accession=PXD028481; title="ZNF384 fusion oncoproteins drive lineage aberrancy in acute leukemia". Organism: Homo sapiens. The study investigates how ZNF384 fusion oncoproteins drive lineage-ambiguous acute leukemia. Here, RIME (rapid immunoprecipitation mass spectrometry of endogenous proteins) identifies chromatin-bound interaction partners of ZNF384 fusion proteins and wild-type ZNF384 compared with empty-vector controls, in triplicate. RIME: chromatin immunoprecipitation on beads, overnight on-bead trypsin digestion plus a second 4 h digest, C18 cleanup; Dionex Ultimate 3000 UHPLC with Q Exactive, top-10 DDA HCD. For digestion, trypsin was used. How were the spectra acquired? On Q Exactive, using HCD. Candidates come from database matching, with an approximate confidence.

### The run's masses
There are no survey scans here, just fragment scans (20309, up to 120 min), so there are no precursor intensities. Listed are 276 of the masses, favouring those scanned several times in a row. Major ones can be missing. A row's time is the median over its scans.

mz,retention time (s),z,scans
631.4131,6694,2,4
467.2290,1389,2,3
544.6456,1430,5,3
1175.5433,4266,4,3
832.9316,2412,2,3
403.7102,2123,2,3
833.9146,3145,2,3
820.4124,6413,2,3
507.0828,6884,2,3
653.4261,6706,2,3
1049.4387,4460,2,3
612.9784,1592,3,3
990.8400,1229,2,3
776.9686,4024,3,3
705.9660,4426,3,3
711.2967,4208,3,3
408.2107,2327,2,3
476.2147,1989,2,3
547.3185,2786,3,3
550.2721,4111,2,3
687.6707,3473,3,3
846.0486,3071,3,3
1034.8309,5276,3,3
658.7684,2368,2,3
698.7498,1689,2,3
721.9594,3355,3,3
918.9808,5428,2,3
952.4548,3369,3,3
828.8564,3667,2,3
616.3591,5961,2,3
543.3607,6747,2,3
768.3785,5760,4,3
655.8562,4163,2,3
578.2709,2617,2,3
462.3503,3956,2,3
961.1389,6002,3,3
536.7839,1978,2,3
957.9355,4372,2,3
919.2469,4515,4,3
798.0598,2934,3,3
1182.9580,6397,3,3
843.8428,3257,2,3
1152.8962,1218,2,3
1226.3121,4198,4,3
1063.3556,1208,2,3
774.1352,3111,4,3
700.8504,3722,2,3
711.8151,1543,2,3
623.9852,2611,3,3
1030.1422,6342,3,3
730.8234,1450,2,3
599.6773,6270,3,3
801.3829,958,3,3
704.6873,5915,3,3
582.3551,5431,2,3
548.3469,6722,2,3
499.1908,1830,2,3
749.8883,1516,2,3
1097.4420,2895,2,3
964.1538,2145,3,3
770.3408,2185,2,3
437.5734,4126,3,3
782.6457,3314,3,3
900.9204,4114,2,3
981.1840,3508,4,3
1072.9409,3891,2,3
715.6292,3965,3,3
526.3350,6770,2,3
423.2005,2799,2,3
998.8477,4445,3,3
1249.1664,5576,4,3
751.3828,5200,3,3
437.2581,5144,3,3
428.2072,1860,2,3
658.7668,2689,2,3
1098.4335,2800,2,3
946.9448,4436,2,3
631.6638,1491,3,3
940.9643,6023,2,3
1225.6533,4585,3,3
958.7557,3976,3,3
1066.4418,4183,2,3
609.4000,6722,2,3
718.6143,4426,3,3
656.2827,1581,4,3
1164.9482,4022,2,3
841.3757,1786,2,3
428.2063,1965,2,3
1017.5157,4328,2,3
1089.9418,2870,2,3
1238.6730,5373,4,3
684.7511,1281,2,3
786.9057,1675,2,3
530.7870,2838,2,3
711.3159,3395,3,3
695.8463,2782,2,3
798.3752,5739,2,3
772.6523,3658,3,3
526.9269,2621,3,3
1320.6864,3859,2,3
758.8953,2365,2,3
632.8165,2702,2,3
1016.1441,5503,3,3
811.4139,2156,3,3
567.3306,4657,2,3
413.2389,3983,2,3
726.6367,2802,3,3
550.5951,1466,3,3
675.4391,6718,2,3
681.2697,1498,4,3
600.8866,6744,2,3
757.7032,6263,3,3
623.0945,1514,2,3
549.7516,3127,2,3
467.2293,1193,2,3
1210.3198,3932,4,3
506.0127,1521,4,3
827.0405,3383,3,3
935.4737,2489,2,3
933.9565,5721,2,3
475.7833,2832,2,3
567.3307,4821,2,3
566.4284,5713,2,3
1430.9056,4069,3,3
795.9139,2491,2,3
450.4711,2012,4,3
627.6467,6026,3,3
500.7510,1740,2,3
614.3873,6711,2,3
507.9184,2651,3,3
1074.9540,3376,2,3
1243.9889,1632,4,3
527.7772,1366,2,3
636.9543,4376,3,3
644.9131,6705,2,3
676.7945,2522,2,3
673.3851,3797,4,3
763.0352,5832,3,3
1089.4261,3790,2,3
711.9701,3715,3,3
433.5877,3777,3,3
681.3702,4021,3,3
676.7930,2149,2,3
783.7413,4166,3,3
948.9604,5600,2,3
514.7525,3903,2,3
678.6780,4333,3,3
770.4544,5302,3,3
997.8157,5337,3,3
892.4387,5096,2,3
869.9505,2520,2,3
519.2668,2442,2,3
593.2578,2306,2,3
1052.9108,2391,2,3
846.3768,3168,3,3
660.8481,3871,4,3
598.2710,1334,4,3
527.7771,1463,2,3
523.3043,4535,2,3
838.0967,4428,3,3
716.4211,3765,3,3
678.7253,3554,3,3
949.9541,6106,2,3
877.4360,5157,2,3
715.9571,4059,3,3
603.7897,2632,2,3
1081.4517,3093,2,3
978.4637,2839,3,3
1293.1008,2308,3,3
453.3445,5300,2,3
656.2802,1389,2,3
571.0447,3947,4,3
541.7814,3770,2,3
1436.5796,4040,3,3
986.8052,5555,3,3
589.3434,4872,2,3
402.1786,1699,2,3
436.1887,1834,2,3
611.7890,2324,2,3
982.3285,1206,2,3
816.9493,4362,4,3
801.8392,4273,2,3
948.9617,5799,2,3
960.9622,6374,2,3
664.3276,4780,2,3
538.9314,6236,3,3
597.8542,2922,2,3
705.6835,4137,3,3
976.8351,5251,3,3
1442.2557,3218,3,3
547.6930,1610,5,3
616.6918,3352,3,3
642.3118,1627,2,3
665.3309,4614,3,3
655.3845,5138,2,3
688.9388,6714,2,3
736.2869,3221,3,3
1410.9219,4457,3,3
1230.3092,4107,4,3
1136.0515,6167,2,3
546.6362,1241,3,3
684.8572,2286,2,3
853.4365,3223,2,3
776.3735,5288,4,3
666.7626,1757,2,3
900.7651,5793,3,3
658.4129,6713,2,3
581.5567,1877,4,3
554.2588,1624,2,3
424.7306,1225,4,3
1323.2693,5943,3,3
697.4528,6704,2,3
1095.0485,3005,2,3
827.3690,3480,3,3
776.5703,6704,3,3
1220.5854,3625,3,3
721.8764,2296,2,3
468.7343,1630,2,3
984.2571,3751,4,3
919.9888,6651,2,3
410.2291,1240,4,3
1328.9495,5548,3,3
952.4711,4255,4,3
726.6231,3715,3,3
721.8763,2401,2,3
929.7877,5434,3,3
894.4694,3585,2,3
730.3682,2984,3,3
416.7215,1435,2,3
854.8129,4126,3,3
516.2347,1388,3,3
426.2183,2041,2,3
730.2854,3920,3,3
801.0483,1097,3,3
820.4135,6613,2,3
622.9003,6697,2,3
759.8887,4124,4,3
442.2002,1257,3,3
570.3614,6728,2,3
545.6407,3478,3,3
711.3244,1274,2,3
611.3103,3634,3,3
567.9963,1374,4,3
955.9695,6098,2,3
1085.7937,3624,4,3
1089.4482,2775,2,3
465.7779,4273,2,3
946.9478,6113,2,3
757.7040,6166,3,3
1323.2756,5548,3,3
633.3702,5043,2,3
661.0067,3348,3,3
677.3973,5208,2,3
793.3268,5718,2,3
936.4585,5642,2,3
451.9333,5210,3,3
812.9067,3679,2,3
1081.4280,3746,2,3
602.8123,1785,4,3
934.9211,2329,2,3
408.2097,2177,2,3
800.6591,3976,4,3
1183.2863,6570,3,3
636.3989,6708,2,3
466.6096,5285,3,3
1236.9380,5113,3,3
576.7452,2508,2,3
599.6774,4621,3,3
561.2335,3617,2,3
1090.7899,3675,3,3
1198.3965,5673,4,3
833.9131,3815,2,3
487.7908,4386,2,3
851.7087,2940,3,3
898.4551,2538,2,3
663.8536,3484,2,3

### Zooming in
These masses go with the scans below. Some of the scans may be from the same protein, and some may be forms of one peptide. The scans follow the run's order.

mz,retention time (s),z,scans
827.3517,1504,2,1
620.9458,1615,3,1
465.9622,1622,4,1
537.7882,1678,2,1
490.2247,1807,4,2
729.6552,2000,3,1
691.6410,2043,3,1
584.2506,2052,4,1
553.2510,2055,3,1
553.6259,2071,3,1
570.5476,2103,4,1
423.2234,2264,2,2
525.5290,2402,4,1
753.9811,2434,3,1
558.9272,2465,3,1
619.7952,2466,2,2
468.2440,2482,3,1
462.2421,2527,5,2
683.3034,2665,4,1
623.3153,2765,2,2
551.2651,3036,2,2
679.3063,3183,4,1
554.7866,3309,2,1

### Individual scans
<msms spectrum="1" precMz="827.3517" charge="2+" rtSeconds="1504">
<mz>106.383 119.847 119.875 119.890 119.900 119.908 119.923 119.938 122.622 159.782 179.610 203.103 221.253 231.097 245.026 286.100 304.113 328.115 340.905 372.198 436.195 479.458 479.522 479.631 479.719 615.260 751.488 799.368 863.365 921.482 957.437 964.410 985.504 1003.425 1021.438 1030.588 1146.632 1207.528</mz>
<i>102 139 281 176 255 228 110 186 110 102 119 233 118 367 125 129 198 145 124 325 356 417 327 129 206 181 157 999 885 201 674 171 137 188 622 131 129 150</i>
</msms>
Peptide call: TETDSVGTPQSN[Deamidated]GGM[Oxidation]R, probable, 90%
Protein: Rac GTPase-activating protein 1 (RACGAP1, Q9H0H5)
Assignments: {"203.103": "a2", "231.097": "b2", "286.100": "int. TDS-H2O", "304.113": "int. TDS", "372.198": "y4-CH4SO", "436.195": "y4", "615.260": "b6-H2O", "799.368": "y8-CH4SO", "863.365": "y8", "957.437": "y10-CH4SO", "964.410": "y9", "1003.425": "y10-H2O", "1021.438": "y10", "1207.528": "y12"}

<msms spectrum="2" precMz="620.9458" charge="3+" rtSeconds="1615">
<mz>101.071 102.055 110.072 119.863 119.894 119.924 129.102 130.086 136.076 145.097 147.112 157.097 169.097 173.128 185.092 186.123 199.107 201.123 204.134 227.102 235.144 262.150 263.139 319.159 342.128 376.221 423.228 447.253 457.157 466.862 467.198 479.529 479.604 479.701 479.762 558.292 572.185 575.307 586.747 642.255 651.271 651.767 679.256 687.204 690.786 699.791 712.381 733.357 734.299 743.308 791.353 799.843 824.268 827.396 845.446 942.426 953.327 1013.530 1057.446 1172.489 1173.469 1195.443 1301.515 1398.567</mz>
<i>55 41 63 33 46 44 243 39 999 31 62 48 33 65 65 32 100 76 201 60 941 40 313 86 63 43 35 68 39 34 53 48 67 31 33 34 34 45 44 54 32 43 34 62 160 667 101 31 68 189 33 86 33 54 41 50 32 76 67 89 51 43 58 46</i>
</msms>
Peptide call: YVLSPEDDDDHQKDGK, confident, 99%
Protein: Zinc finger protein 384 (ZNF384, Q8TF68)
Assignments: {"101.071": "Q immonium", "102.055": "E immonium", "110.072": "H immonium", "129.102": "y1-H2O", "130.086": "y1-NH3", "136.076": "Y immonium", "147.112": "y1", "157.097": "int. SP-CO", "173.128": "int. LS-CO", "185.092": "int. SP", "186.123": "y2-H2O", "199.107": "int. PE-CO", "201.123": "int. LS", "204.134": "y2", "227.102": "int. PE", "235.144": "a2", "263.139": "b2", "319.159": "y3", "342.128": "int. PED", "376.221": "b3", "447.253": "y4", "457.157": "int. PEDD", "558.292": "y5-NH3", "572.185": "int. PEDDD", "575.307": "y5", "586.747": "y10^2", "642.255": "y11-H2O^2", "651.271": "y11^2", "651.767": "y11^2+i", "687.204": "int. PEDDDD", "690.786": "y12-H2O^2", "699.791": "y12^2", "712.381": "y6", "734.299": "y13-H2O^2", "743.308": "y13^2", "791.353": "y14-NH3^2", "799.843": "y14^2", "827.396": "y7", "942.426": "y8", "1057.446": "y9", "1172.489": "y10", "1301.515": "y11", "1398.567": "y12"}

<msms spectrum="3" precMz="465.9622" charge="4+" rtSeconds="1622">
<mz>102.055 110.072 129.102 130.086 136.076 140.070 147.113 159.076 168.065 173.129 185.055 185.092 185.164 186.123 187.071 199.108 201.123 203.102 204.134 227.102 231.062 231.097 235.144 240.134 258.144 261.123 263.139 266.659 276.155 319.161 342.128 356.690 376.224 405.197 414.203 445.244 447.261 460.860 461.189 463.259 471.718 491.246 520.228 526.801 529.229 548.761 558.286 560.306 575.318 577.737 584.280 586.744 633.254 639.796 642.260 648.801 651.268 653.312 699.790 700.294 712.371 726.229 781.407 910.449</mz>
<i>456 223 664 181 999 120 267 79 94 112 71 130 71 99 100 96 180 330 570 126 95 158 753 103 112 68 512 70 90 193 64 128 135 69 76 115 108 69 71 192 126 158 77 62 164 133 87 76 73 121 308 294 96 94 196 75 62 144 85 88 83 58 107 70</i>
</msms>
Same neutral mass as scan 2, at another charge and at about the same time. Recurring here: scan 2's y2, y3, y4, y5, y6, y10^2, y11^2 and y12^2.
Peptide call: YVLSPEDDDDHQKDGK, confident, 99%
Protein: Zinc finger protein 384 (ZNF384, Q8TF68)
Assignments: {"102.055": "E immonium", "110.072": "H immonium", "129.102": "y1-H2O", "130.086": "y1-NH3", "136.076": "Y immonium", "147.113": "y1", "173.129": "int. LS-CO", "185.092": "int. SP", "186.123": "y2-H2O", "199.108": "int. PE-CO", "201.123": "int. LS", "204.134": "y2", "227.102": "int. PE", "231.062": "int. DD", "235.144": "a2", "263.139": "b2", "319.161": "y3", "342.128": "int. PED", "356.690": "y6^2", "376.224": "b3", "405.197": "y7-H2O^2", "414.203": "y7^2", "445.244": "b4-H2O", "447.261": "y4", "463.259": "b4", "471.718": "y8^2", "520.228": "y9-H2O^2", "529.229": "y9^2", "558.286": "y5-NH3", "560.306": "b5", "575.318": "y5", "577.737": "y10-H2O^2", "586.744": "y10^2", "642.260": "y11-H2O^2", "651.268": "y11^2", "699.790": "y12^2", "700.294": "y12^2+i", "712.371": "y6"}

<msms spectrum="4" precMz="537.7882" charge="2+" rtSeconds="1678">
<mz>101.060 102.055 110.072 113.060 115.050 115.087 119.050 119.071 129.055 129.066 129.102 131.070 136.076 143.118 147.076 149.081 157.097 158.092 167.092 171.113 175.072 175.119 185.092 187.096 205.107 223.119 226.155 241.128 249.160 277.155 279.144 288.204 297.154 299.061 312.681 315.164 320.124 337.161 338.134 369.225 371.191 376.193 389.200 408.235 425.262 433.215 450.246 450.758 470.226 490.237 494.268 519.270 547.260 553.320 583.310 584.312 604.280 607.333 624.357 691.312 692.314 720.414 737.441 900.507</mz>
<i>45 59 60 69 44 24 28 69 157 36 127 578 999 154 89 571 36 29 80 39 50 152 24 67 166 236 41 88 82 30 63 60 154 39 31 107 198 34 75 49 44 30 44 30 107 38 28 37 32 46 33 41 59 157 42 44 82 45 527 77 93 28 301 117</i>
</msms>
Peptide call: SSYLAQHIR, confident, 99%
Protein: Zinc finger protein 384 (ZNF384, Q8TF68)
Assignments: {"110.072": "H immonium", "136.076": "Y immonium", "147.076": "a2", "158.092": "y1-NH3", "175.072": "b2", "175.119": "y1", "249.160": "int. YL-CO", "277.155": "int. YL", "288.204": "y2", "312.681": "y5^2", "320.124": "b3-H2O", "337.161": "int. AQH", "338.134": "b3", "369.225": "y6^2", "408.235": "y3-NH3", "425.262": "y3", "433.215": "b4-H2O", "450.246": "int. LAQH", "450.758": "y7^2", "494.268": "y8^2", "553.320": "y4", "607.333": "y5-NH3", "624.357": "y5", "720.414": "y6-NH3", "737.441": "y6", "900.507": "y7"}

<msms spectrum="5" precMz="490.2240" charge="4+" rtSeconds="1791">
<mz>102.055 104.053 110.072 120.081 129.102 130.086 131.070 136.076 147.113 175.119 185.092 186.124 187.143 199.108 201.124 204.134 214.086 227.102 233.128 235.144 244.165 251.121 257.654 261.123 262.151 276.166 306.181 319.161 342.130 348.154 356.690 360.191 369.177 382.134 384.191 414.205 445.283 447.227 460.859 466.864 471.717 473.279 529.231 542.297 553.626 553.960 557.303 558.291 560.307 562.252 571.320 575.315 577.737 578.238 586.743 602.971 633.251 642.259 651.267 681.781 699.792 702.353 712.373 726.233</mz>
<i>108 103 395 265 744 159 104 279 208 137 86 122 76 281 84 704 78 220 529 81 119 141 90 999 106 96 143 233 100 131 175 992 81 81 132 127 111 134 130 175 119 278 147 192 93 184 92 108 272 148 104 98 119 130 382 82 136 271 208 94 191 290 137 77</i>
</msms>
Compared with scan 3, this peptide measures about 97.05 Da heavier. Recurring here: that scan's y6, y6^2, y7^2, y8^2, y9^2, y10^2, y11^2 and y12^2. Moved by the same mass: that scan's b2 to 360.191 (b3 here), b3 to 473.279 (b4 here), b4 to 560.307 (b5 here).
Peptide call: PYVLSPEDDDDHQKDGK, confident, 99%
Protein: Zinc finger protein 384 (ZNF384, Q8TF68)
Assignments: {"102.055": "E immonium", "110.072": "H immonium", "129.102": "y1-H2O", "130.086": "y1-NH3", "136.076": "Y immonium", "147.113": "y1", "185.092": "int. SP", "186.124": "y2-H2O", "199.108": "int. PE-CO", "201.124": "int. LS", "204.134": "y2", "227.102": "int. PE", "233.128": "a2", "261.123": "b2", "319.161": "y3", "342.130": "int. PED", "356.690": "y6^2", "360.191": "b3", "414.205": "y7^2", "445.283": "a4", "466.864": "y12^3", "471.717": "y8^2", "473.279": "b4", "529.231": "y9^2", "542.297": "b5-H2O", "557.303": "y5-H2O", "558.291": "y5-NH3", "560.307": "b5", "575.315": "y5", "577.737": "y10-H2O^2", "578.238": "y10-H2O^2+i", "586.743": "y10^2", "642.259": "y11-H2O^2", "651.267": "y11^2", "699.792": "y12^2", "712.373": "y6"}

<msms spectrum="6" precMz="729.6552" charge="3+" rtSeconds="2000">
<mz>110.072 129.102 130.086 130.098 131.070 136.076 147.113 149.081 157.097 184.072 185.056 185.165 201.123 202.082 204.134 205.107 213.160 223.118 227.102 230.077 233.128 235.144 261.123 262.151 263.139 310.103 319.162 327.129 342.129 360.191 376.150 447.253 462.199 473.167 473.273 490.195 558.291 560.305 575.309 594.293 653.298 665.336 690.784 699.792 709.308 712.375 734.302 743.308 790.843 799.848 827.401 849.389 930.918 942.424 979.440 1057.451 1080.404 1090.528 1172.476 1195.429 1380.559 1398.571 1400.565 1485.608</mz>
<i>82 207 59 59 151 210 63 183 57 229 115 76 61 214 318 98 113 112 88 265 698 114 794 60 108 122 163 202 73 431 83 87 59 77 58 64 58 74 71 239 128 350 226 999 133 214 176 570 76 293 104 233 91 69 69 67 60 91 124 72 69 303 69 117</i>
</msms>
Relative to scan 5, this peptide measures about 229.08 Da heavier. The peaks in common include that scan's y1, y2, y3, y5, y6 and y12^2. Moved by the same mass: scan 5's b2 to 490.195 (b4 here).
Peptide call: NDPYVLSPEDDDDHQKDGK, confident, 99%
Protein: Zinc finger protein 384 (ZNF384, Q8TF68)
Assignments: {"110.072": "H immonium", "129.102": "y1-H2O", "130.086": "y1-NH3", "136.076": "Y immonium", "147.113": "y1", "185.165": "int. VL-CO", "201.123": "int. LS", "202.082": "a2", "204.134": "y2", "213.160": "int. VL", "227.102": "int. PE", "230.077": "b2", "233.128": "int. PY-CO", "235.144": "int. YV-CO", "261.123": "int. PY", "263.139": "int. YV", "310.103": "b3-NH3", "319.162": "y3", "327.129": "b3", "342.129": "int. PED", "360.191": "int. PYV", "376.150": "int. DPY", "447.253": "y4", "462.199": "a4", "473.167": "b4-NH3", "473.273": "int. PYVL", "490.195": "b4", "558.291": "y5-NH3", "560.305": "int. PYVLS", "575.309": "y5", "653.298": "y17^3", "690.784": "y12-H2O^2", "699.792": "y12^2", "712.375": "y6", "734.302": "y13-H2O^2", "743.308": "y13^2", "790.843": "y14-H2O^2", "799.848": "y14^2", "827.401": "y7", "849.389": "y15^2", "930.918": "y16^2", "942.424": "y8", "979.440": "y17^2", "1057.451": "y9", "1172.476": "y10", "1380.559": "y12-H2O", "1398.571": "y12", "1485.608": "y13"}

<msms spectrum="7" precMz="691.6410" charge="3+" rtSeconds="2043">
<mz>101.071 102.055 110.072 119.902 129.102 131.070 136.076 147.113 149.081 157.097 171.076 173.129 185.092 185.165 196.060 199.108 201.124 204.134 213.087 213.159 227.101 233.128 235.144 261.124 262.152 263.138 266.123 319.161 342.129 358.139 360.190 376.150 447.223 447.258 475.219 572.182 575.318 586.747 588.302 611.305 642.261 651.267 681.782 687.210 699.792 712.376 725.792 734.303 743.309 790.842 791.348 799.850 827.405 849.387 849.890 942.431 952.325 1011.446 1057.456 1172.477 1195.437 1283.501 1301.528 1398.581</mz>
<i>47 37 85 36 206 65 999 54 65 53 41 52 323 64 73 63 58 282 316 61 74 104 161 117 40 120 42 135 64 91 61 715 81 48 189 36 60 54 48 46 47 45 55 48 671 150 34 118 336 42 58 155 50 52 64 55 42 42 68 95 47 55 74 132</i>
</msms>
Relative to scan 6, this peptide measures about 114.04 Da lighter. The peaks in common include scan 6's y8, y9, y10, y12, y12^2, y13^2, y14^2 and y15^2. Moved by the same mass: scan 6's b3 to 213.087 (b2 here), b4 to 376.150 (b3 here).
Peptide call: DPYVLSPEDDDDHQKDGK, confident, 99%
Protein: Zinc finger protein 384 (ZNF384, Q8TF68)
Assignments: {"101.071": "Q immonium", "102.055": "E immonium", "110.072": "H immonium", "129.102": "y1-H2O", "136.076": "Y immonium", "147.113": "y1", "173.129": "int. LS-CO", "185.092": "a2", "185.165": "int. VL-CO", "199.108": "int. PE-CO", "201.124": "int. LS", "204.134": "y2", "213.087": "b2", "213.159": "int. VL", "227.101": "int. PE", "233.128": "int. PY-CO", "235.144": "int. YV-CO", "261.124": "int. PY", "263.138": "int. YV", "266.123": "int. HQ", "319.161": "y3", "342.129": "int. PED", "358.139": "b3-H2O", "360.190": "int. PYV", "376.150": "b3", "447.223": "a4", "447.258": "y4", "475.219": "b4", "572.182": "int. PEDDD", "575.318": "y5", "586.747": "y10^2", "588.302": "b5", "642.261": "y11-H2O^2", "651.267": "y11^2", "687.210": "int. PEDDDD", "699.792": "y12^2", "712.376": "y6", "734.303": "y13-H2O^2", "743.309": "y13^2", "790.842": "y14-H2O^2", "791.348": "y14-NH3^2", "799.850": "y14^2", "827.405": "y7", "849.387": "y15^2", "849.890": "y15^2+i", "942.431": "y8", "1057.456": "y9", "1172.477": "y10", "1283.501": "y11-H2O", "1301.528": "y11", "1398.581": "y12"}

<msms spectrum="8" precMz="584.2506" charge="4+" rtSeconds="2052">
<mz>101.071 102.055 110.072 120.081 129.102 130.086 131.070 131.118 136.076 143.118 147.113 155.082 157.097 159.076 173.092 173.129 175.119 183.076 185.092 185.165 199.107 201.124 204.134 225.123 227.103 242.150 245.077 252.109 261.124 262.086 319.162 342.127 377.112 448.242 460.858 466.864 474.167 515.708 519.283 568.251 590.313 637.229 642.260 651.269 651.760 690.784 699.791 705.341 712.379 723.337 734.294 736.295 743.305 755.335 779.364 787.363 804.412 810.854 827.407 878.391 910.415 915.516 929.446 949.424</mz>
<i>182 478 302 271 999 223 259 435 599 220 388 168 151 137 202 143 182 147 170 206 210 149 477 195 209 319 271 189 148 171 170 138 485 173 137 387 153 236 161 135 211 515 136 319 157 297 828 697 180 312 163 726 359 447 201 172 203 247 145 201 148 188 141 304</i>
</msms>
Relative to scan 6, this peptide measures about 147.03 Da heavier. The peaks in common include scan 6's y1, y2, y3, y6, y7, y12^2 and y13^2. Moved by the same mass: that scan's b2 to 377.112 (b3 here), b3 to 474.167 (b4 here), b4 to 637.229 (b5 here).
Peptide call: M[Oxidation]NDPYVLSPEDDDDHQKDGK, confident, 99%
Protein: Zinc finger protein 384 (ZNF384, Q8TF68)
Assignments: {"101.071": "Q immonium", "102.055": "E immonium", "110.072": "H immonium", "129.102": "y1-H2O", "130.086": "y1-NH3", "136.076": "Y immonium", "147.113": "y1", "204.134": "y2", "262.086": "b2", "319.162": "y3", "342.127": "int. PED", "377.112": "b3", "466.864": "y12^3", "474.167": "b4", "568.251": "parent-CH4SO^4", "637.229": "b5", "642.260": "y11-H2O^2", "651.269": "y11^2", "690.784": "y12-H2O^2", "699.791": "y12^2", "712.379": "y6", "734.294": "y13-H2O^2", "736.295": "b6", "743.305": "y13^2", "827.407": "y7"}

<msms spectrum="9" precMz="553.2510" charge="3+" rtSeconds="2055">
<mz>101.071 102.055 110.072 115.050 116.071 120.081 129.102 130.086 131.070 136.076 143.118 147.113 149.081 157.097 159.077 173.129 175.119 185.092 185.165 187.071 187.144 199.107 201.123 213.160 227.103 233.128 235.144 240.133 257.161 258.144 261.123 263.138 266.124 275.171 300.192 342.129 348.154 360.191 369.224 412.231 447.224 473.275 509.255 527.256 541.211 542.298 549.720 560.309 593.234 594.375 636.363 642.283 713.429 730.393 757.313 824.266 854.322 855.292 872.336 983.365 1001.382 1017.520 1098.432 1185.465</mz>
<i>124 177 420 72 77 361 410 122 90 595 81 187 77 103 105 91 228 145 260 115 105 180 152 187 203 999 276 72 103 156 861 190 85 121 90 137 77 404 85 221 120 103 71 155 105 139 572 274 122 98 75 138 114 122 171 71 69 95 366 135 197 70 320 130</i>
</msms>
Relative to scan 5, the neutral mass is about 300.14 Da lighter. The peaks in common include that scan's b2, b3, b4, b5 and y1. Moved by the same mass, divided by the ion's charge: that scan's y5 to 275.171 (y2 here), y6 to 412.231 (y3 here), y12^2 to 549.720 (y9^2 here).
Peptide call: PYVLSPEDDDDHQK, confident, 99%
Protein: Zinc finger protein 384 (ZNF384, Q8TF68)
Assignments: {"101.071": "Q immonium", "102.055": "E immonium", "110.072": "H immonium", "129.102": "y1-H2O", "130.086": "y1-NH3", "136.076": "Y immonium", "147.113": "y1", "157.097": "int. SP-CO", "173.129": "int. LS-CO", "185.092": "int. SP", "185.165": "int. VL-CO", "199.107": "int. PE-CO", "201.123": "int. LS", "213.160": "int. VL", "227.103": "int. PE", "233.128": "a2", "235.144": "int. YV-CO", "257.161": "y2-H2O", "258.144": "y2-NH3", "261.123": "b2", "263.138": "int. YV", "266.124": "int. HQ", "275.171": "y2", "300.192": "int. VLS", "342.129": "int. PED", "360.191": "b3", "412.231": "y3", "473.275": "b4", "527.256": "y4", "541.211": "y9-NH3^2", "542.298": "b5-H2O", "549.720": "y9^2", "560.309": "b5", "593.234": "y10^2", "642.283": "y5", "757.313": "y6", "854.322": "y7-H2O", "872.336": "y7", "983.365": "y8-H2O", "1001.382": "y8", "1098.432": "y9", "1185.465": "y10"}

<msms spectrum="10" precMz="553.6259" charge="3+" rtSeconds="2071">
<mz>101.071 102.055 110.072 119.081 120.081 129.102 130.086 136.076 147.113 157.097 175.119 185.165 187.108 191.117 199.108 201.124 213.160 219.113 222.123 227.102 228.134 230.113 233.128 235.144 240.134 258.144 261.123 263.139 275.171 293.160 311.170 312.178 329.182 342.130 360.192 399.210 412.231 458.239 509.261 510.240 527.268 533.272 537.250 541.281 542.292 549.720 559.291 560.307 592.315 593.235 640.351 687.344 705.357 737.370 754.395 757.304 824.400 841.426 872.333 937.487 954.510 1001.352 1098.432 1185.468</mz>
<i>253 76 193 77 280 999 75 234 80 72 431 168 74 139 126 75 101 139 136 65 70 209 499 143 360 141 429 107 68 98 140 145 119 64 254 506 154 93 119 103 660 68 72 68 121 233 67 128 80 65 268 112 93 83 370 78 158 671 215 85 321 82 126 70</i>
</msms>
Peptide call: EKAFTQLSNLQSHR, confident, 99%
Protein: Zinc finger protein 384 (ZNF384, Q8TF68)
Assignments: {"101.071": "Q immonium", "102.055": "a1", "110.072": "H immonium", "120.081": "F immonium", "175.119": "y1", "191.117": "int. AF-CO", "201.124": "int. LS", "219.113": "int. AF", "228.134": "int. NL", "230.113": "b4-NH3^2", "240.134": "b2-H2O", "258.144": "b2", "311.170": "b3-H2O", "312.178": "y2", "329.182": "b3", "399.210": "y3", "458.239": "b4-H2O", "509.261": "y4-H2O", "510.240": "y4-NH3", "527.268": "y4", "533.272": "y9-NH3^2", "559.291": "b5-H2O", "592.315": "y10^2", "640.351": "y5", "687.344": "b6-H2O", "705.357": "b6", "737.370": "y6-NH3", "754.395": "y6", "824.400": "y7-NH3", "841.426": "y7", "937.487": "y8-NH3", "954.510": "y8"}

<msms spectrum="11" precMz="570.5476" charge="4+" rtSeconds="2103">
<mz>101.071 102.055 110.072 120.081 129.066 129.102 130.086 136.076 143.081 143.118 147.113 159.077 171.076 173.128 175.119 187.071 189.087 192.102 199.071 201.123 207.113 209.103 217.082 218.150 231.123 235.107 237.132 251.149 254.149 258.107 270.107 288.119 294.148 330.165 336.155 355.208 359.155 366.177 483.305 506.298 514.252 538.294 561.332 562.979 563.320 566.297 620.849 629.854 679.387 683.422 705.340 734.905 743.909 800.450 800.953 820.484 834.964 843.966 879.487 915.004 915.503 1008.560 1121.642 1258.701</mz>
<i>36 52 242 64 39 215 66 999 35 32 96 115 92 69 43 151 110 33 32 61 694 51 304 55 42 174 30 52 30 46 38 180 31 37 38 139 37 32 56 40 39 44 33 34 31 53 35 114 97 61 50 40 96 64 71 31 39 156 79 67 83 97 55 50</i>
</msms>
Peptide call: AYTDAASLEVHLSTHTVKHAK, confident, 99%
Protein: Zinc finger protein 384 (ZNF384, Q8TF68)
Assignments: {"102.055": "E immonium", "110.072": "H immonium", "129.102": "y1-H2O", "130.086": "y1-NH3", "136.076": "Y immonium", "143.081": "int. AA", "147.113": "y1", "159.077": "int. AS", "171.076": "int. ST-H2O", "187.071": "int. DA", "189.087": "int. ST", "199.071": "int. TD-H2O", "201.123": "y2-NH3", "207.113": "a2", "209.103": "int. HA", "217.082": "int. TD", "218.150": "y2", "235.107": "b2", "237.132": "int. VH", "251.149": "int. HL", "258.107": "int. DAA", "270.107": "int. TDA-H2O", "288.119": "int. TDA", "330.165": "int. SLE", "336.155": "b3", "355.208": "y3", "359.155": "int. TDAA", "366.177": "int. EVH", "483.305": "y4", "562.979": "y15^3", "566.297": "parent-NH3^4", "620.849": "y11-H2O^2", "629.854": "y11^2", "679.387": "y12^2", "683.422": "y6", "734.905": "y13-H2O^2", "743.909": "y13^2", "800.450": "y14^2", "800.953": "y14^2+i", "820.484": "y7", "834.964": "y15-H2O^2", "843.966": "y15^2", "879.487": "y16^2", "915.004": "y17^2", "915.503": "y17^2+i", "1008.560": "y9", "1121.642": "y10", "1258.701": "y11"}

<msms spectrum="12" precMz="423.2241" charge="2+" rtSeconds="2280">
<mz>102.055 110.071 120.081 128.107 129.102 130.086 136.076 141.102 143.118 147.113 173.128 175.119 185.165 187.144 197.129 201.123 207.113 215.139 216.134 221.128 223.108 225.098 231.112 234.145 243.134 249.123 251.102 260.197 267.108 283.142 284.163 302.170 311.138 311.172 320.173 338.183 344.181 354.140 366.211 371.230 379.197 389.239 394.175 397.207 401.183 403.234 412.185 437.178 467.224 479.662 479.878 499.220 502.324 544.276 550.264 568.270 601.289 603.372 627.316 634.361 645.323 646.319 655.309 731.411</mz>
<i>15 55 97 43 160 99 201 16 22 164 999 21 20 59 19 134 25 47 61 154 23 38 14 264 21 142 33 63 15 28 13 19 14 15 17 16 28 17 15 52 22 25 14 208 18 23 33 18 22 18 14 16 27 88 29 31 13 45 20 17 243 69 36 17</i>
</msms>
Peptide call: SLTFYSK, confident, 98%
Protein: Zinc finger protein 384 (ZNF384, Q8TF68)
Assignments: {"120.081": "F immonium", "129.102": "y1-H2O", "130.086": "y1-NH3", "136.076": "Y immonium", "147.113": "y1", "173.128": "a2", "187.144": "int. LT-CO", "197.129": "int. LT-H2O", "201.123": "b2", "215.139": "int. LT", "216.134": "y2-H2O", "221.128": "int. TF-CO", "223.108": "int. YS-CO", "231.112": "int. TF-H2O", "234.145": "y2", "249.123": "int. TF", "251.102": "int. YS", "283.142": "int. FY-CO", "284.163": "b3-H2O", "302.170": "b3", "311.138": "int. FY", "379.197": "y3-H2O", "394.175": "int. TFY-H2O", "397.207": "y3", "412.185": "int. TFY", "499.220": "int. TFYS", "544.276": "y4", "627.316": "y5-H2O", "645.323": "y5"}

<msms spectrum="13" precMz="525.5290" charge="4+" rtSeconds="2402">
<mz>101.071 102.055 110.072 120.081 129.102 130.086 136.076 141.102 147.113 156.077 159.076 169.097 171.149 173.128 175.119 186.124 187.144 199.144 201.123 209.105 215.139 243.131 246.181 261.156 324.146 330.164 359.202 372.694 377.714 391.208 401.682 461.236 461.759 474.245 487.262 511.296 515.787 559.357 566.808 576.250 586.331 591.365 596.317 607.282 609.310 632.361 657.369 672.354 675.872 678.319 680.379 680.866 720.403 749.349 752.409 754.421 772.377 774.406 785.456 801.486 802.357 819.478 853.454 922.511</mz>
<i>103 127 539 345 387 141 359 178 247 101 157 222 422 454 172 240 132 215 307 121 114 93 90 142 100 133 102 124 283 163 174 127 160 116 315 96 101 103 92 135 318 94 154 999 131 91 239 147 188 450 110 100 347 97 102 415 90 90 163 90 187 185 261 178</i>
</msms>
Peptide call: RAYTDAASLEVHLSTHTVK, confident, 99%
Protein: Zinc finger protein 384 (ZNF384, Q8TF68)
Assignments: {"102.055": "E immonium", "110.072": "H immonium", "129.102": "y1-H2O", "130.086": "y1-NH3", "136.076": "Y immonium", "147.113": "y1", "246.181": "y2", "330.164": "int. SLE", "391.208": "b3", "461.759": "y8^2", "474.245": "b4-H2O", "511.296": "y9^2", "566.808": "y10-H2O^2", "607.282": "b5", "632.361": "y11^2", "675.872": "y12^2", "678.319": "b6", "785.456": "y7", "922.511": "y8"}

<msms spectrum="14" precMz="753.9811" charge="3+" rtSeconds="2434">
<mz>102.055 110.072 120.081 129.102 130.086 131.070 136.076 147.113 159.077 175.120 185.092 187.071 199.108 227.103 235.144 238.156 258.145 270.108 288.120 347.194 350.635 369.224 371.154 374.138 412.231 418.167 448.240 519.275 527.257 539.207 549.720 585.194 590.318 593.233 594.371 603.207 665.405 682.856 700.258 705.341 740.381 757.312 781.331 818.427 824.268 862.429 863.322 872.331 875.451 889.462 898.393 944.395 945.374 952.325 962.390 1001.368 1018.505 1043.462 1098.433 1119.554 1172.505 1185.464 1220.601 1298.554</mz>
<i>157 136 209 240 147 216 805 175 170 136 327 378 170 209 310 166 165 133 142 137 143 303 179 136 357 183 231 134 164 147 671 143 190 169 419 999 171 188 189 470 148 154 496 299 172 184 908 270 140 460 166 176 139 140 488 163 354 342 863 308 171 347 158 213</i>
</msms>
Against scan 9, this peptide measures about 602.19 Da heavier. The peaks in common include that scan's y3, y4, y6, y7, y9, y9^2, y10 and y10^2. Moved by the same mass: scan 9's b2 to 863.322 (b7 here), b3 to 962.390 (b8 here).
Peptide call: PEM[Oxidation]NDPYVLSPEDDDDHQK, confident, 99%
Protein: Zinc finger protein 384 (ZNF384, Q8TF68)
Assignments: {"102.055": "E immonium", "110.072": "H immonium", "129.102": "y1-H2O", "130.086": "y1-NH3", "136.076": "Y immonium", "147.113": "y1", "185.092": "int. SP", "199.108": "a2", "227.103": "b2", "258.145": "y2-NH3", "374.138": "b3", "412.231": "y3", "527.257": "y4", "539.207": "b5-CH4SO", "549.720": "y9^2", "585.194": "b5-H2O", "593.233": "y10^2", "603.207": "b5", "700.258": "b6", "757.312": "y6", "863.322": "b7", "872.331": "y7", "898.393": "b8-CH4SO", "962.390": "b8", "1098.433": "y9", "1185.464": "y10", "1298.554": "y11"}

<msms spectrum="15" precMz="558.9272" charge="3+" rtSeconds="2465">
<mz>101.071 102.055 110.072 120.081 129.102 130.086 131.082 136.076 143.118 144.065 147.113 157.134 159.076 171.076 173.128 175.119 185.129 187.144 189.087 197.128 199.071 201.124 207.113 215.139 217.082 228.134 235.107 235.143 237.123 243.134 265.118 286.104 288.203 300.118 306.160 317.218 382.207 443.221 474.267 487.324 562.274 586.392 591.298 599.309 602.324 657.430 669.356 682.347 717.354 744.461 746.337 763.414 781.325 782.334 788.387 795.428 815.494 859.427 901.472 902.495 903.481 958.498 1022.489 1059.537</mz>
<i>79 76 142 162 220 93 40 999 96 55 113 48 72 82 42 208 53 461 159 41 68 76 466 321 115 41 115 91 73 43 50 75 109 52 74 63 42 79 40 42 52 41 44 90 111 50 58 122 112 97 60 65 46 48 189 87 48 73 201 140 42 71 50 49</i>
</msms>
Peptide call: AYTSETYLM[Oxidation]K[Formyl]HMR, likely, 75%; something else, unlikely, 25%
Protein: Zinc finger protein 384 (ZNF384, Q8TF68), if the peptide is right
Assignments: {"102.055": "E immonium", "110.072": "H immonium", "136.076": "Y immonium", "175.119": "y1", "207.113": "a2", "235.107": "b2", "306.160": "y2", "443.221": "y3", "562.274": "y8^2", "599.309": "y4", "682.347": "y5-CH4SO", "746.337": "y5", "795.428": "y6-CH4SO", "859.427": "y6", "958.498": "y7-CH4SO", "1022.489": "y7", "1059.537": "y8-CH4SO"}

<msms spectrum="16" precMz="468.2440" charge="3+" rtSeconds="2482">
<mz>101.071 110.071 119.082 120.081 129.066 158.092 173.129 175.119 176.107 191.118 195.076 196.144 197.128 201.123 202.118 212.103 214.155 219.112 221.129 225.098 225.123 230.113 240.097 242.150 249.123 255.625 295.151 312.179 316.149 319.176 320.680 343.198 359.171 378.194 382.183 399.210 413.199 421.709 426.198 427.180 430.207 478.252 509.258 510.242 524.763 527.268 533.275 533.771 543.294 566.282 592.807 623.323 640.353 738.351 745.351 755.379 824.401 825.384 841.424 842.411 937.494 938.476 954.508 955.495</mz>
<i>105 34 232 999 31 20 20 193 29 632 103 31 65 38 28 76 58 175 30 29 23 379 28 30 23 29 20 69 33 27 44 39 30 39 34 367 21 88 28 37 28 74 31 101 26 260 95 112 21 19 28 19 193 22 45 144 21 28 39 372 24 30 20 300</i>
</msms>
Relative to scan 10, the neutral mass is about 256.15 Da lighter. Shared peaks include that scan's y1, y2, y3, y4 and y5.
Peptide call: AFTQLSN[Deamidated]LQSHR, confident, 99%
Protein: Zinc finger protein 384 (ZNF384, Q8TF68)
Assignments: {"101.071": "Q immonium", "110.071": "H immonium", "120.081": "F immonium", "158.092": "y1-NH3", "173.129": "int. LS-CO", "175.119": "y1", "191.118": "a2", "201.123": "int. LS", "202.118": "int. TQ-CO", "212.103": "int. TQ-H2O", "214.155": "int. QL-CO", "219.112": "b2", "221.129": "int. FT-CO", "225.098": "int. SH", "230.113": "int. TQ", "242.150": "int. QL", "249.123": "int. FT", "255.625": "y4-NH3^2", "295.151": "y2-NH3", "312.179": "y2", "316.149": "int. LSN[Deamidated]", "320.680": "y5^2", "343.198": "int. TQL", "378.194": "y6^2", "382.183": "y3-NH3", "399.210": "y3", "413.199": "y7-NH3^2", "421.709": "y7^2", "430.207": "b4-H2O", "478.252": "y8^2", "509.258": "y4-H2O", "510.242": "y4-NH3", "527.268": "y4", "533.275": "y9-H2O^2", "533.771": "y9-NH3^2", "543.294": "b5-H2O", "592.807": "y10^2", "623.323": "y5-NH3", "640.353": "y5", "738.351": "y6-NH3", "745.351": "b7-H2O", "755.379": "y6", "824.401": "y7-H2O", "825.384": "y7-NH3", "842.411": "y7", "937.494": "y8-H2O", "938.476": "y8-NH3", "955.495": "y8"}

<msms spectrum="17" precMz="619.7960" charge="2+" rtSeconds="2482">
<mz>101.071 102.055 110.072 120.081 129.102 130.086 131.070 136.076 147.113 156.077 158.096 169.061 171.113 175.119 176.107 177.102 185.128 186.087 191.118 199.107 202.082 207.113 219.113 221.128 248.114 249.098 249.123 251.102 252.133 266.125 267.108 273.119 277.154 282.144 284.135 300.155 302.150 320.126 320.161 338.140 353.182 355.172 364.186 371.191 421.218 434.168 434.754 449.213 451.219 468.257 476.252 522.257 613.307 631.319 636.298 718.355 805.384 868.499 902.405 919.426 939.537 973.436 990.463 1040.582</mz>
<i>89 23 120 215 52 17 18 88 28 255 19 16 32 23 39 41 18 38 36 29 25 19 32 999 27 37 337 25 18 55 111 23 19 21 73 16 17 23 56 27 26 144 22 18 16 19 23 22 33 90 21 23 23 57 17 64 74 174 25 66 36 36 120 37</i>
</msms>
Peptide call: TFANSSYLAQH, confident, 99%
Protein: Zinc finger protein 384 (ZNF384, Q8TF68)
Assignments: {"101.071": "Q immonium", "110.072": "H immonium", "120.081": "F immonium", "136.076": "Y immonium", "156.077": "y1", "185.128": "int. LA", "186.087": "int. AN", "191.118": "int. FA-CO", "202.082": "int. NS", "219.113": "int. FA", "221.128": "a2", "249.123": "b2", "251.102": "int. SY", "266.125": "y2-H2O", "267.108": "y2-NH3", "273.119": "int. ANS", "277.154": "int. YL", "284.135": "y2", "302.150": "b3-H2O", "320.161": "b3", "355.172": "y3", "364.186": "int. SYL", "451.219": "int. SSYL", "468.257": "y4", "476.252": "int. YLAQ", "631.319": "y5", "718.355": "y6", "805.384": "y7", "902.405": "y8-NH3", "919.426": "y8", "973.436": "y9-NH3", "990.463": "y9"}

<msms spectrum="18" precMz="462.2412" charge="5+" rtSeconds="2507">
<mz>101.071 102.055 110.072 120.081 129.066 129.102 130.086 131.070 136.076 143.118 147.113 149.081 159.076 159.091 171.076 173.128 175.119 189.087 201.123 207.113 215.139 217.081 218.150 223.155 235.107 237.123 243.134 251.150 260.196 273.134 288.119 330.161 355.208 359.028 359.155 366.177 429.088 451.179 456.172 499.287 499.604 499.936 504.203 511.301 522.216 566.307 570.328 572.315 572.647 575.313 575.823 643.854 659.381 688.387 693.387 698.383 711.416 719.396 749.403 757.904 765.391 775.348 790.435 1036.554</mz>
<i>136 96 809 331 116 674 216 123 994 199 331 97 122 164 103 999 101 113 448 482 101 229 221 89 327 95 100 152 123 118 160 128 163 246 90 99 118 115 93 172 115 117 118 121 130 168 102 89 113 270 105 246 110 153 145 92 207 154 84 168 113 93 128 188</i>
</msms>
Against scan 11, the neutral mass is about 28.01 Da heavier. Shared peaks include scan 11's b2, y1, y2 and y3. Shifted by that mass, divided by the ion's charge: scan 11's y4 to 511.301, y6 to 711.416, y9 to 1036.554, y11^2 to 643.854, y12^2 to 693.387.
Peptide call: AYTDAASLEVHLSTHTVK[Formyl]HAK, probable, 85%; something else, unlikely, 15%
Protein: Zinc finger protein 384 (ZNF384, Q8TF68)
Assignments: {"102.055": "E immonium", "110.072": "H immonium", "129.102": "y1-H2O", "130.086": "y1-NH3", "136.076": "Y immonium", "147.113": "y1", "159.076": "int. AS", "171.076": "int. ST-H2O", "189.087": "int. ST", "201.123": "y2-NH3", "207.113": "a2", "215.139": "int. LE-CO", "217.081": "int. TD", "218.150": "y2", "223.155": "int. HL-CO", "235.107": "b2", "243.134": "int. LE", "251.150": "int. HL", "288.119": "int. TDA", "355.208": "y3", "359.155": "int. TDAA", "366.177": "int. EVH", "451.179": "b4", "504.203": "b5-H2O", "511.301": "y4", "522.216": "b5", "566.307": "y10-H2O^2", "572.315": "y15^3", "572.647": "y15^3+i", "575.313": "y10^2", "643.854": "y11^2", "693.387": "y12^2", "711.416": "y6", "749.403": "y13-NH3^2", "757.904": "y13^2", "775.348": "b8-H2O", "1036.554": "y9"}

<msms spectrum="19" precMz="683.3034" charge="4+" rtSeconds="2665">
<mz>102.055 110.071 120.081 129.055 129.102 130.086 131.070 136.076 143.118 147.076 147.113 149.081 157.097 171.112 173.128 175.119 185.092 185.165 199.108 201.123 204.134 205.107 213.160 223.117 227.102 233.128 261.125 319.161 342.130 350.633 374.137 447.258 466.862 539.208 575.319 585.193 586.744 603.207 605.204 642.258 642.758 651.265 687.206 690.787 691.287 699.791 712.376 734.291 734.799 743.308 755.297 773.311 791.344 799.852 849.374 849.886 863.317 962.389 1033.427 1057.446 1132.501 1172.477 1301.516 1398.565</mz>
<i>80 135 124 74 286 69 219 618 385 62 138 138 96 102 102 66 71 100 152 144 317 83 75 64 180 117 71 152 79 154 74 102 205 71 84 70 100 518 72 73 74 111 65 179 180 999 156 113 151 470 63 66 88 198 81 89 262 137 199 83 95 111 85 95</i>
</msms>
Compared with scan 8, this peptide measures about 396.21 Da heavier. Shared peaks include scan 8's y1, y2, y3, y6, y11^2, y12^2, y12^3 and y13^2. Shifted by that mass: scan 8's b3 to 773.311 (b7 here), b5 to 1033.427 (b9 here), b6 to 1132.501 (b10 here).
Peptide call: GLPEM[Oxidation]NDPYVLSPEDDDDHQKDGK, confident, 98%
Protein: Zinc finger protein 384 (ZNF384, Q8TF68)
Assignments: {"102.055": "E immonium", "110.071": "H immonium", "129.102": "y1-H2O", "130.086": "y1-NH3", "136.076": "Y immonium", "143.118": "a2", "147.113": "y1", "157.097": "int. SP-CO", "171.112": "b2", "173.128": "int. LS-CO", "185.092": "int. SP", "185.165": "int. VL-CO", "199.108": "int. PE-CO", "201.123": "int. LS", "204.134": "y2", "213.160": "int. VL", "227.102": "int. PE", "233.128": "int. PY-CO", "261.125": "int. PY", "319.161": "y3", "342.130": "int. PED", "374.137": "int. PEM[Oxidation]", "447.258": "y4", "466.862": "y12^3", "575.319": "y5", "586.744": "y10^2", "603.207": "int. PEM[Oxidation]ND", "642.258": "y11-H2O^2", "642.758": "y11-NH3^2", "651.265": "y11^2", "687.206": "int. PEDDDD", "690.787": "y12-H2O^2", "691.287": "y12-NH3^2", "699.791": "y12^2", "712.376": "y6", "734.291": "y13-H2O^2", "734.799": "y13-NH3^2", "743.308": "y13^2", "755.297": "b7-H2O", "773.311": "b7", "791.344": "y14-NH3^2", "799.852": "y14^2", "849.374": "y15^2", "1033.427": "b9", "1057.446": "y9", "1132.501": "b10", "1172.477": "y10", "1301.516": "y11", "1398.565": "y12"}

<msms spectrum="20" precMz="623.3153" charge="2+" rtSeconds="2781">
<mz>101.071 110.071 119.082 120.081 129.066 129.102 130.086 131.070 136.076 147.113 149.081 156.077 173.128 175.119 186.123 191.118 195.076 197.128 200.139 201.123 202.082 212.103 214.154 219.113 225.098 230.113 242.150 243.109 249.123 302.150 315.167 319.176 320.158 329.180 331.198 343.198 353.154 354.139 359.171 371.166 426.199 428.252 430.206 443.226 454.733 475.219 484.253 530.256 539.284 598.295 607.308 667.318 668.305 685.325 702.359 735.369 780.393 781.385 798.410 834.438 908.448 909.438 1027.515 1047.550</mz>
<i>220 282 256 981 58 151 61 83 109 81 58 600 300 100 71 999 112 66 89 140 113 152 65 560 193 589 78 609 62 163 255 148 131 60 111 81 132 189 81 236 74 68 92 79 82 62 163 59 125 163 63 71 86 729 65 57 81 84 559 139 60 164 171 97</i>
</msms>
Compared with scan 16, the neutral mass is about 157.09 Da lighter. The peaks in common include that scan's b2. Moved by the same mass: scan 16's y6 to 598.295 (y5 here), y7 to 685.325 (y6 here), y8 to 798.410 (y7 here).
Peptide call: AFTQLSNLQSH, confident, 99%
Protein: Zinc finger protein 384 (ZNF384, Q8TF68) (or a close relative)
Assignments: {"101.071": "Q immonium", "110.071": "H immonium", "120.081": "F immonium", "156.077": "y1", "173.128": "int. LS-CO", "191.118": "a2", "201.123": "int. LS", "202.082": "int. SN", "212.103": "int. TQ-H2O", "214.154": "int. QL-CO", "219.113": "b2", "225.098": "y2-H2O", "230.113": "int. TQ", "242.150": "int. QL", "243.109": "y2", "249.123": "int. FT", "302.150": "b3-H2O", "315.167": "int. LSN", "320.158": "b3", "329.180": "int. QLS", "343.198": "int. TQL", "353.154": "y3-H2O", "354.139": "y3-NH3", "371.166": "y3", "428.252": "int. LSNL", "430.206": "b4-H2O", "443.226": "int. QLSN", "454.733": "y8-H2O^2", "484.253": "y4", "598.295": "y5", "667.318": "y6-H2O", "668.305": "y6-NH3", "685.325": "y6", "780.393": "y7-H2O", "781.385": "y7-NH3", "798.410": "y7", "909.438": "y8-NH3", "1027.515": "y9"}

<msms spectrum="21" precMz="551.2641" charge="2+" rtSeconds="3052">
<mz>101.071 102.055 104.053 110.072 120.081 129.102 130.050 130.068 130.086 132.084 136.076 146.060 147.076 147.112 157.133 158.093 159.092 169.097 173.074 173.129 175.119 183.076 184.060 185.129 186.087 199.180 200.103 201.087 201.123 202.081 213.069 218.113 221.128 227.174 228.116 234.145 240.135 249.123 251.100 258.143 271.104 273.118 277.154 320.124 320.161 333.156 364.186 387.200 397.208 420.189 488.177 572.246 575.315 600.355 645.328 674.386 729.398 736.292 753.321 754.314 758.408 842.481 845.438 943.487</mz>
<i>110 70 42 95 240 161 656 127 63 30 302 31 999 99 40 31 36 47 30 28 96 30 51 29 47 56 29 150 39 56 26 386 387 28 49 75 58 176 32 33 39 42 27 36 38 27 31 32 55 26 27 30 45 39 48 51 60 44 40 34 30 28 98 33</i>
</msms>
Peptide call: TFANSSYLAQ, possible, 45%; something else, possible, 55%
Protein: Zinc finger protein 384 (ZNF384, Q8TF68), if the peptide is right
Assignments: {"101.071": "Q immonium", "120.081": "F immonium", "130.050": "y1-NH3", "136.076": "Y immonium", "147.076": "y1", "157.133": "int. LA-CO", "158.093": "int. AN-CO", "185.129": "int. LA", "186.087": "int. AN", "200.103": "y2-H2O", "201.087": "y2-NH3", "202.081": "int. NS", "218.113": "y2", "221.128": "a2", "249.123": "b2", "251.100": "int. SY", "273.118": "int. ANS", "277.154": "int. YL", "320.161": "b3", "333.156": "int. FAN", "364.186": "int. SYL", "420.189": "int. FANS", "753.321": "b7-H2O", "754.314": "b7-NH3"}

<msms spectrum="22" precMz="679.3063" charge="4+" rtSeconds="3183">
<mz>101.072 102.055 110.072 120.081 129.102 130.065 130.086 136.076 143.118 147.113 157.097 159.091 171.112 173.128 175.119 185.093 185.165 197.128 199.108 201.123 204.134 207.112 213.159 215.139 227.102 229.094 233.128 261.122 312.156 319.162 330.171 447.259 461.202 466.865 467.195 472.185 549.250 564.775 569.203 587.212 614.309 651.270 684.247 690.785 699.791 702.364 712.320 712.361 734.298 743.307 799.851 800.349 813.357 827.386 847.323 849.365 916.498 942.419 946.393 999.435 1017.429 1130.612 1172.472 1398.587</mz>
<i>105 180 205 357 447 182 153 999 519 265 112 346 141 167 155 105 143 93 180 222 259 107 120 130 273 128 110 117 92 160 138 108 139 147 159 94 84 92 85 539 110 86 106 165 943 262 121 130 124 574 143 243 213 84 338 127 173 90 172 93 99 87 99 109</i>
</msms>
Compared with scan 19, this peptide measures about 15.99 Da lighter. Shared peaks include that scan's y6, y10, y11^2, y12, y12^2, y12^3, y13^2 and y14^2. Moved by the same mass: that scan's b9 to 1017.429.
Peptide call: GLPEMNDPYVLSPEDDDDHQKDGK, confident, 99%
Protein: Zinc finger protein 384 (ZNF384, Q8TF68)
Assignments: {"101.072": "Q immonium", "102.055": "E immonium", "110.072": "H immonium", "129.102": "y1-H2O", "130.086": "y1-NH3", "136.076": "Y immonium", "143.118": "a2", "147.113": "y1", "157.097": "int. SP-CO", "171.112": "b2", "173.128": "int. LS-CO", "185.093": "int. SP", "185.165": "int. VL-CO", "199.108": "int. PE-CO", "201.123": "int. LS", "204.134": "y2", "213.159": "int. VL", "227.102": "int. PE", "233.128": "int. PY-CO", "261.122": "int. PY", "319.162": "y3", "447.259": "y4", "466.865": "y12^3", "467.195": "y12^3+i", "472.185": "int. PEMN", "587.212": "int. PEMND", "651.270": "y11^2", "690.785": "y12-H2O^2", "699.791": "y12^2", "712.361": "y6", "734.298": "y13-H2O^2", "743.307": "y13^2", "799.851": "y14^2", "800.349": "y14^2+i", "827.386": "y7", "942.419": "y8", "999.435": "b9-H2O", "1017.429": "b9", "1172.472": "y10", "1398.587": "y12"}

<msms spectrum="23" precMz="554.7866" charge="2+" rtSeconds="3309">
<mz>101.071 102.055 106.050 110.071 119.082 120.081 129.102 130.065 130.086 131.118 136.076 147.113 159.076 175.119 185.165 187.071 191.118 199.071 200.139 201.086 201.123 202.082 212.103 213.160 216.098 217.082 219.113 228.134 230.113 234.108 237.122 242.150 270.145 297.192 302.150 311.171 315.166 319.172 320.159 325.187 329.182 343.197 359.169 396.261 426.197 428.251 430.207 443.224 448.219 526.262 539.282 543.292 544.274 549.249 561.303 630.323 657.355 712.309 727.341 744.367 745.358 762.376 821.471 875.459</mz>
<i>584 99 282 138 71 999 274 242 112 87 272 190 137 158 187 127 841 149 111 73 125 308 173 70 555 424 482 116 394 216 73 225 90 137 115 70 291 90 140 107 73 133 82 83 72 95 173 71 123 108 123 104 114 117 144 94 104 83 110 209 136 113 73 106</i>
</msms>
Against scan 20, the neutral mass is about 137.06 Da lighter. Shared peaks include that scan's b2 and b3. Shifted by that mass: scan 20's y2 to 106.050 (y1 here), y3 to 234.108 (y2 here).
Peptide call: AFTQLSNLQS, confident, 99%
Protein: Zinc finger protein 384 (ZNF384, Q8TF68) (or a close relative)
Assignments: {"101.071": "Q immonium", "106.050": "y1", "120.081": "F immonium", "191.118": "a2", "200.139": "int. NL-CO", "201.123": "int. LS", "202.082": "int. SN", "212.103": "int. TQ-H2O", "216.098": "y2-H2O", "217.082": "y2-NH3", "219.113": "b2", "228.134": "int. NL", "230.113": "int. TQ", "234.108": "y2", "242.150": "int. QL", "302.150": "b3-H2O", "315.166": "int. LSN", "320.159": "b3", "325.187": "int. TQL-H2O", "329.182": "y3-H2O", "343.197": "int. TQL", "428.251": "int. LSNL", "430.207": "b4-H2O", "443.224": "y4-H2O", "448.219": "b4", "543.292": "b5-H2O", "544.274": "b5-NH3", "561.303": "b5", "630.323": "b6-H2O", "744.367": "b7-H2O", "745.358": "b7-NH3", "762.376": "b7", "875.459": "b8"}

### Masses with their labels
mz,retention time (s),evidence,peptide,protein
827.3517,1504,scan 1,TETDSVGTPQSN[Deamidated]GGM[Oxidation]R,RACGAP1
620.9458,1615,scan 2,YVLSPEDDDDHQKDGK,ZNF384
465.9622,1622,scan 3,YVLSPEDDDDHQKDGK,ZNF384
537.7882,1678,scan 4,SSYLAQHIR,ZNF384
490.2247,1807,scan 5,PYVLSPEDDDDHQKDGK,ZNF384
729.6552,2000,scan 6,NDPYVLSPEDDDDHQKDGK,ZNF384
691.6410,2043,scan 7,DPYVLSPEDDDDHQKDGK,ZNF384
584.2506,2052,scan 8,M[Oxidation]NDPYVLSPEDDDDHQKDGK,ZNF384
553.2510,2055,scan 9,PYVLSPEDDDDHQK,ZNF384
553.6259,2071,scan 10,EKAFTQLSNLQSHR,ZNF384
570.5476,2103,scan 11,AYTDAASLEVHLSTHTVKHAK,ZNF384
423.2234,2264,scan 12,SLTFYSK,ZNF384
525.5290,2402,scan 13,RAYTDAASLEVHLSTHTVK,ZNF384
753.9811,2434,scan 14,PEM[Oxidation]NDPYVLSPEDDDDHQK,ZNF384
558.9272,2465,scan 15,AYTSETYLM[Oxidation]K[Formyl]HMR (uncertain),"ZNF384, if the peptide is right"
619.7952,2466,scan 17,TFANSSYLAQH,ZNF384
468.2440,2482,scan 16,AFTQLSN[Deamidated]LQSHR,ZNF384
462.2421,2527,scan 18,AYTDAASLEVHLSTHTVK[Formyl]HAK,ZNF384
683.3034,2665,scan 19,GLPEM[Oxidation]NDPYVLSPEDDDDHQKDGK,ZNF384
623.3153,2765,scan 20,AFTQLSNLQSH,ZNF384 (or a close relative)
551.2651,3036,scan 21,TFANSSYLAQ (only a guess),"ZNF384, if the peptide is right"
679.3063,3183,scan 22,GLPEMNDPYVLSPEDDDDHQKDGK,ZNF384
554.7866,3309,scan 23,AFTQLSNLQS,ZNF384 (or a close relative)

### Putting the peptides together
- Scans 2, 3, 4, 5, 6, 7, 8, 9, 10, 11, 12, 13, 14, 16, 17, 18, 19, 20, 22 and 23: 17 peptides of Zinc finger protein 384 (ZNF384, Q8TF68). These scans cover residues 203-226, 234-240, 264-276, 381-394 and 410-431 of its 577 residues. 2 of the peptides could also come from a close relative. Scans 15 and 21 may belong here too.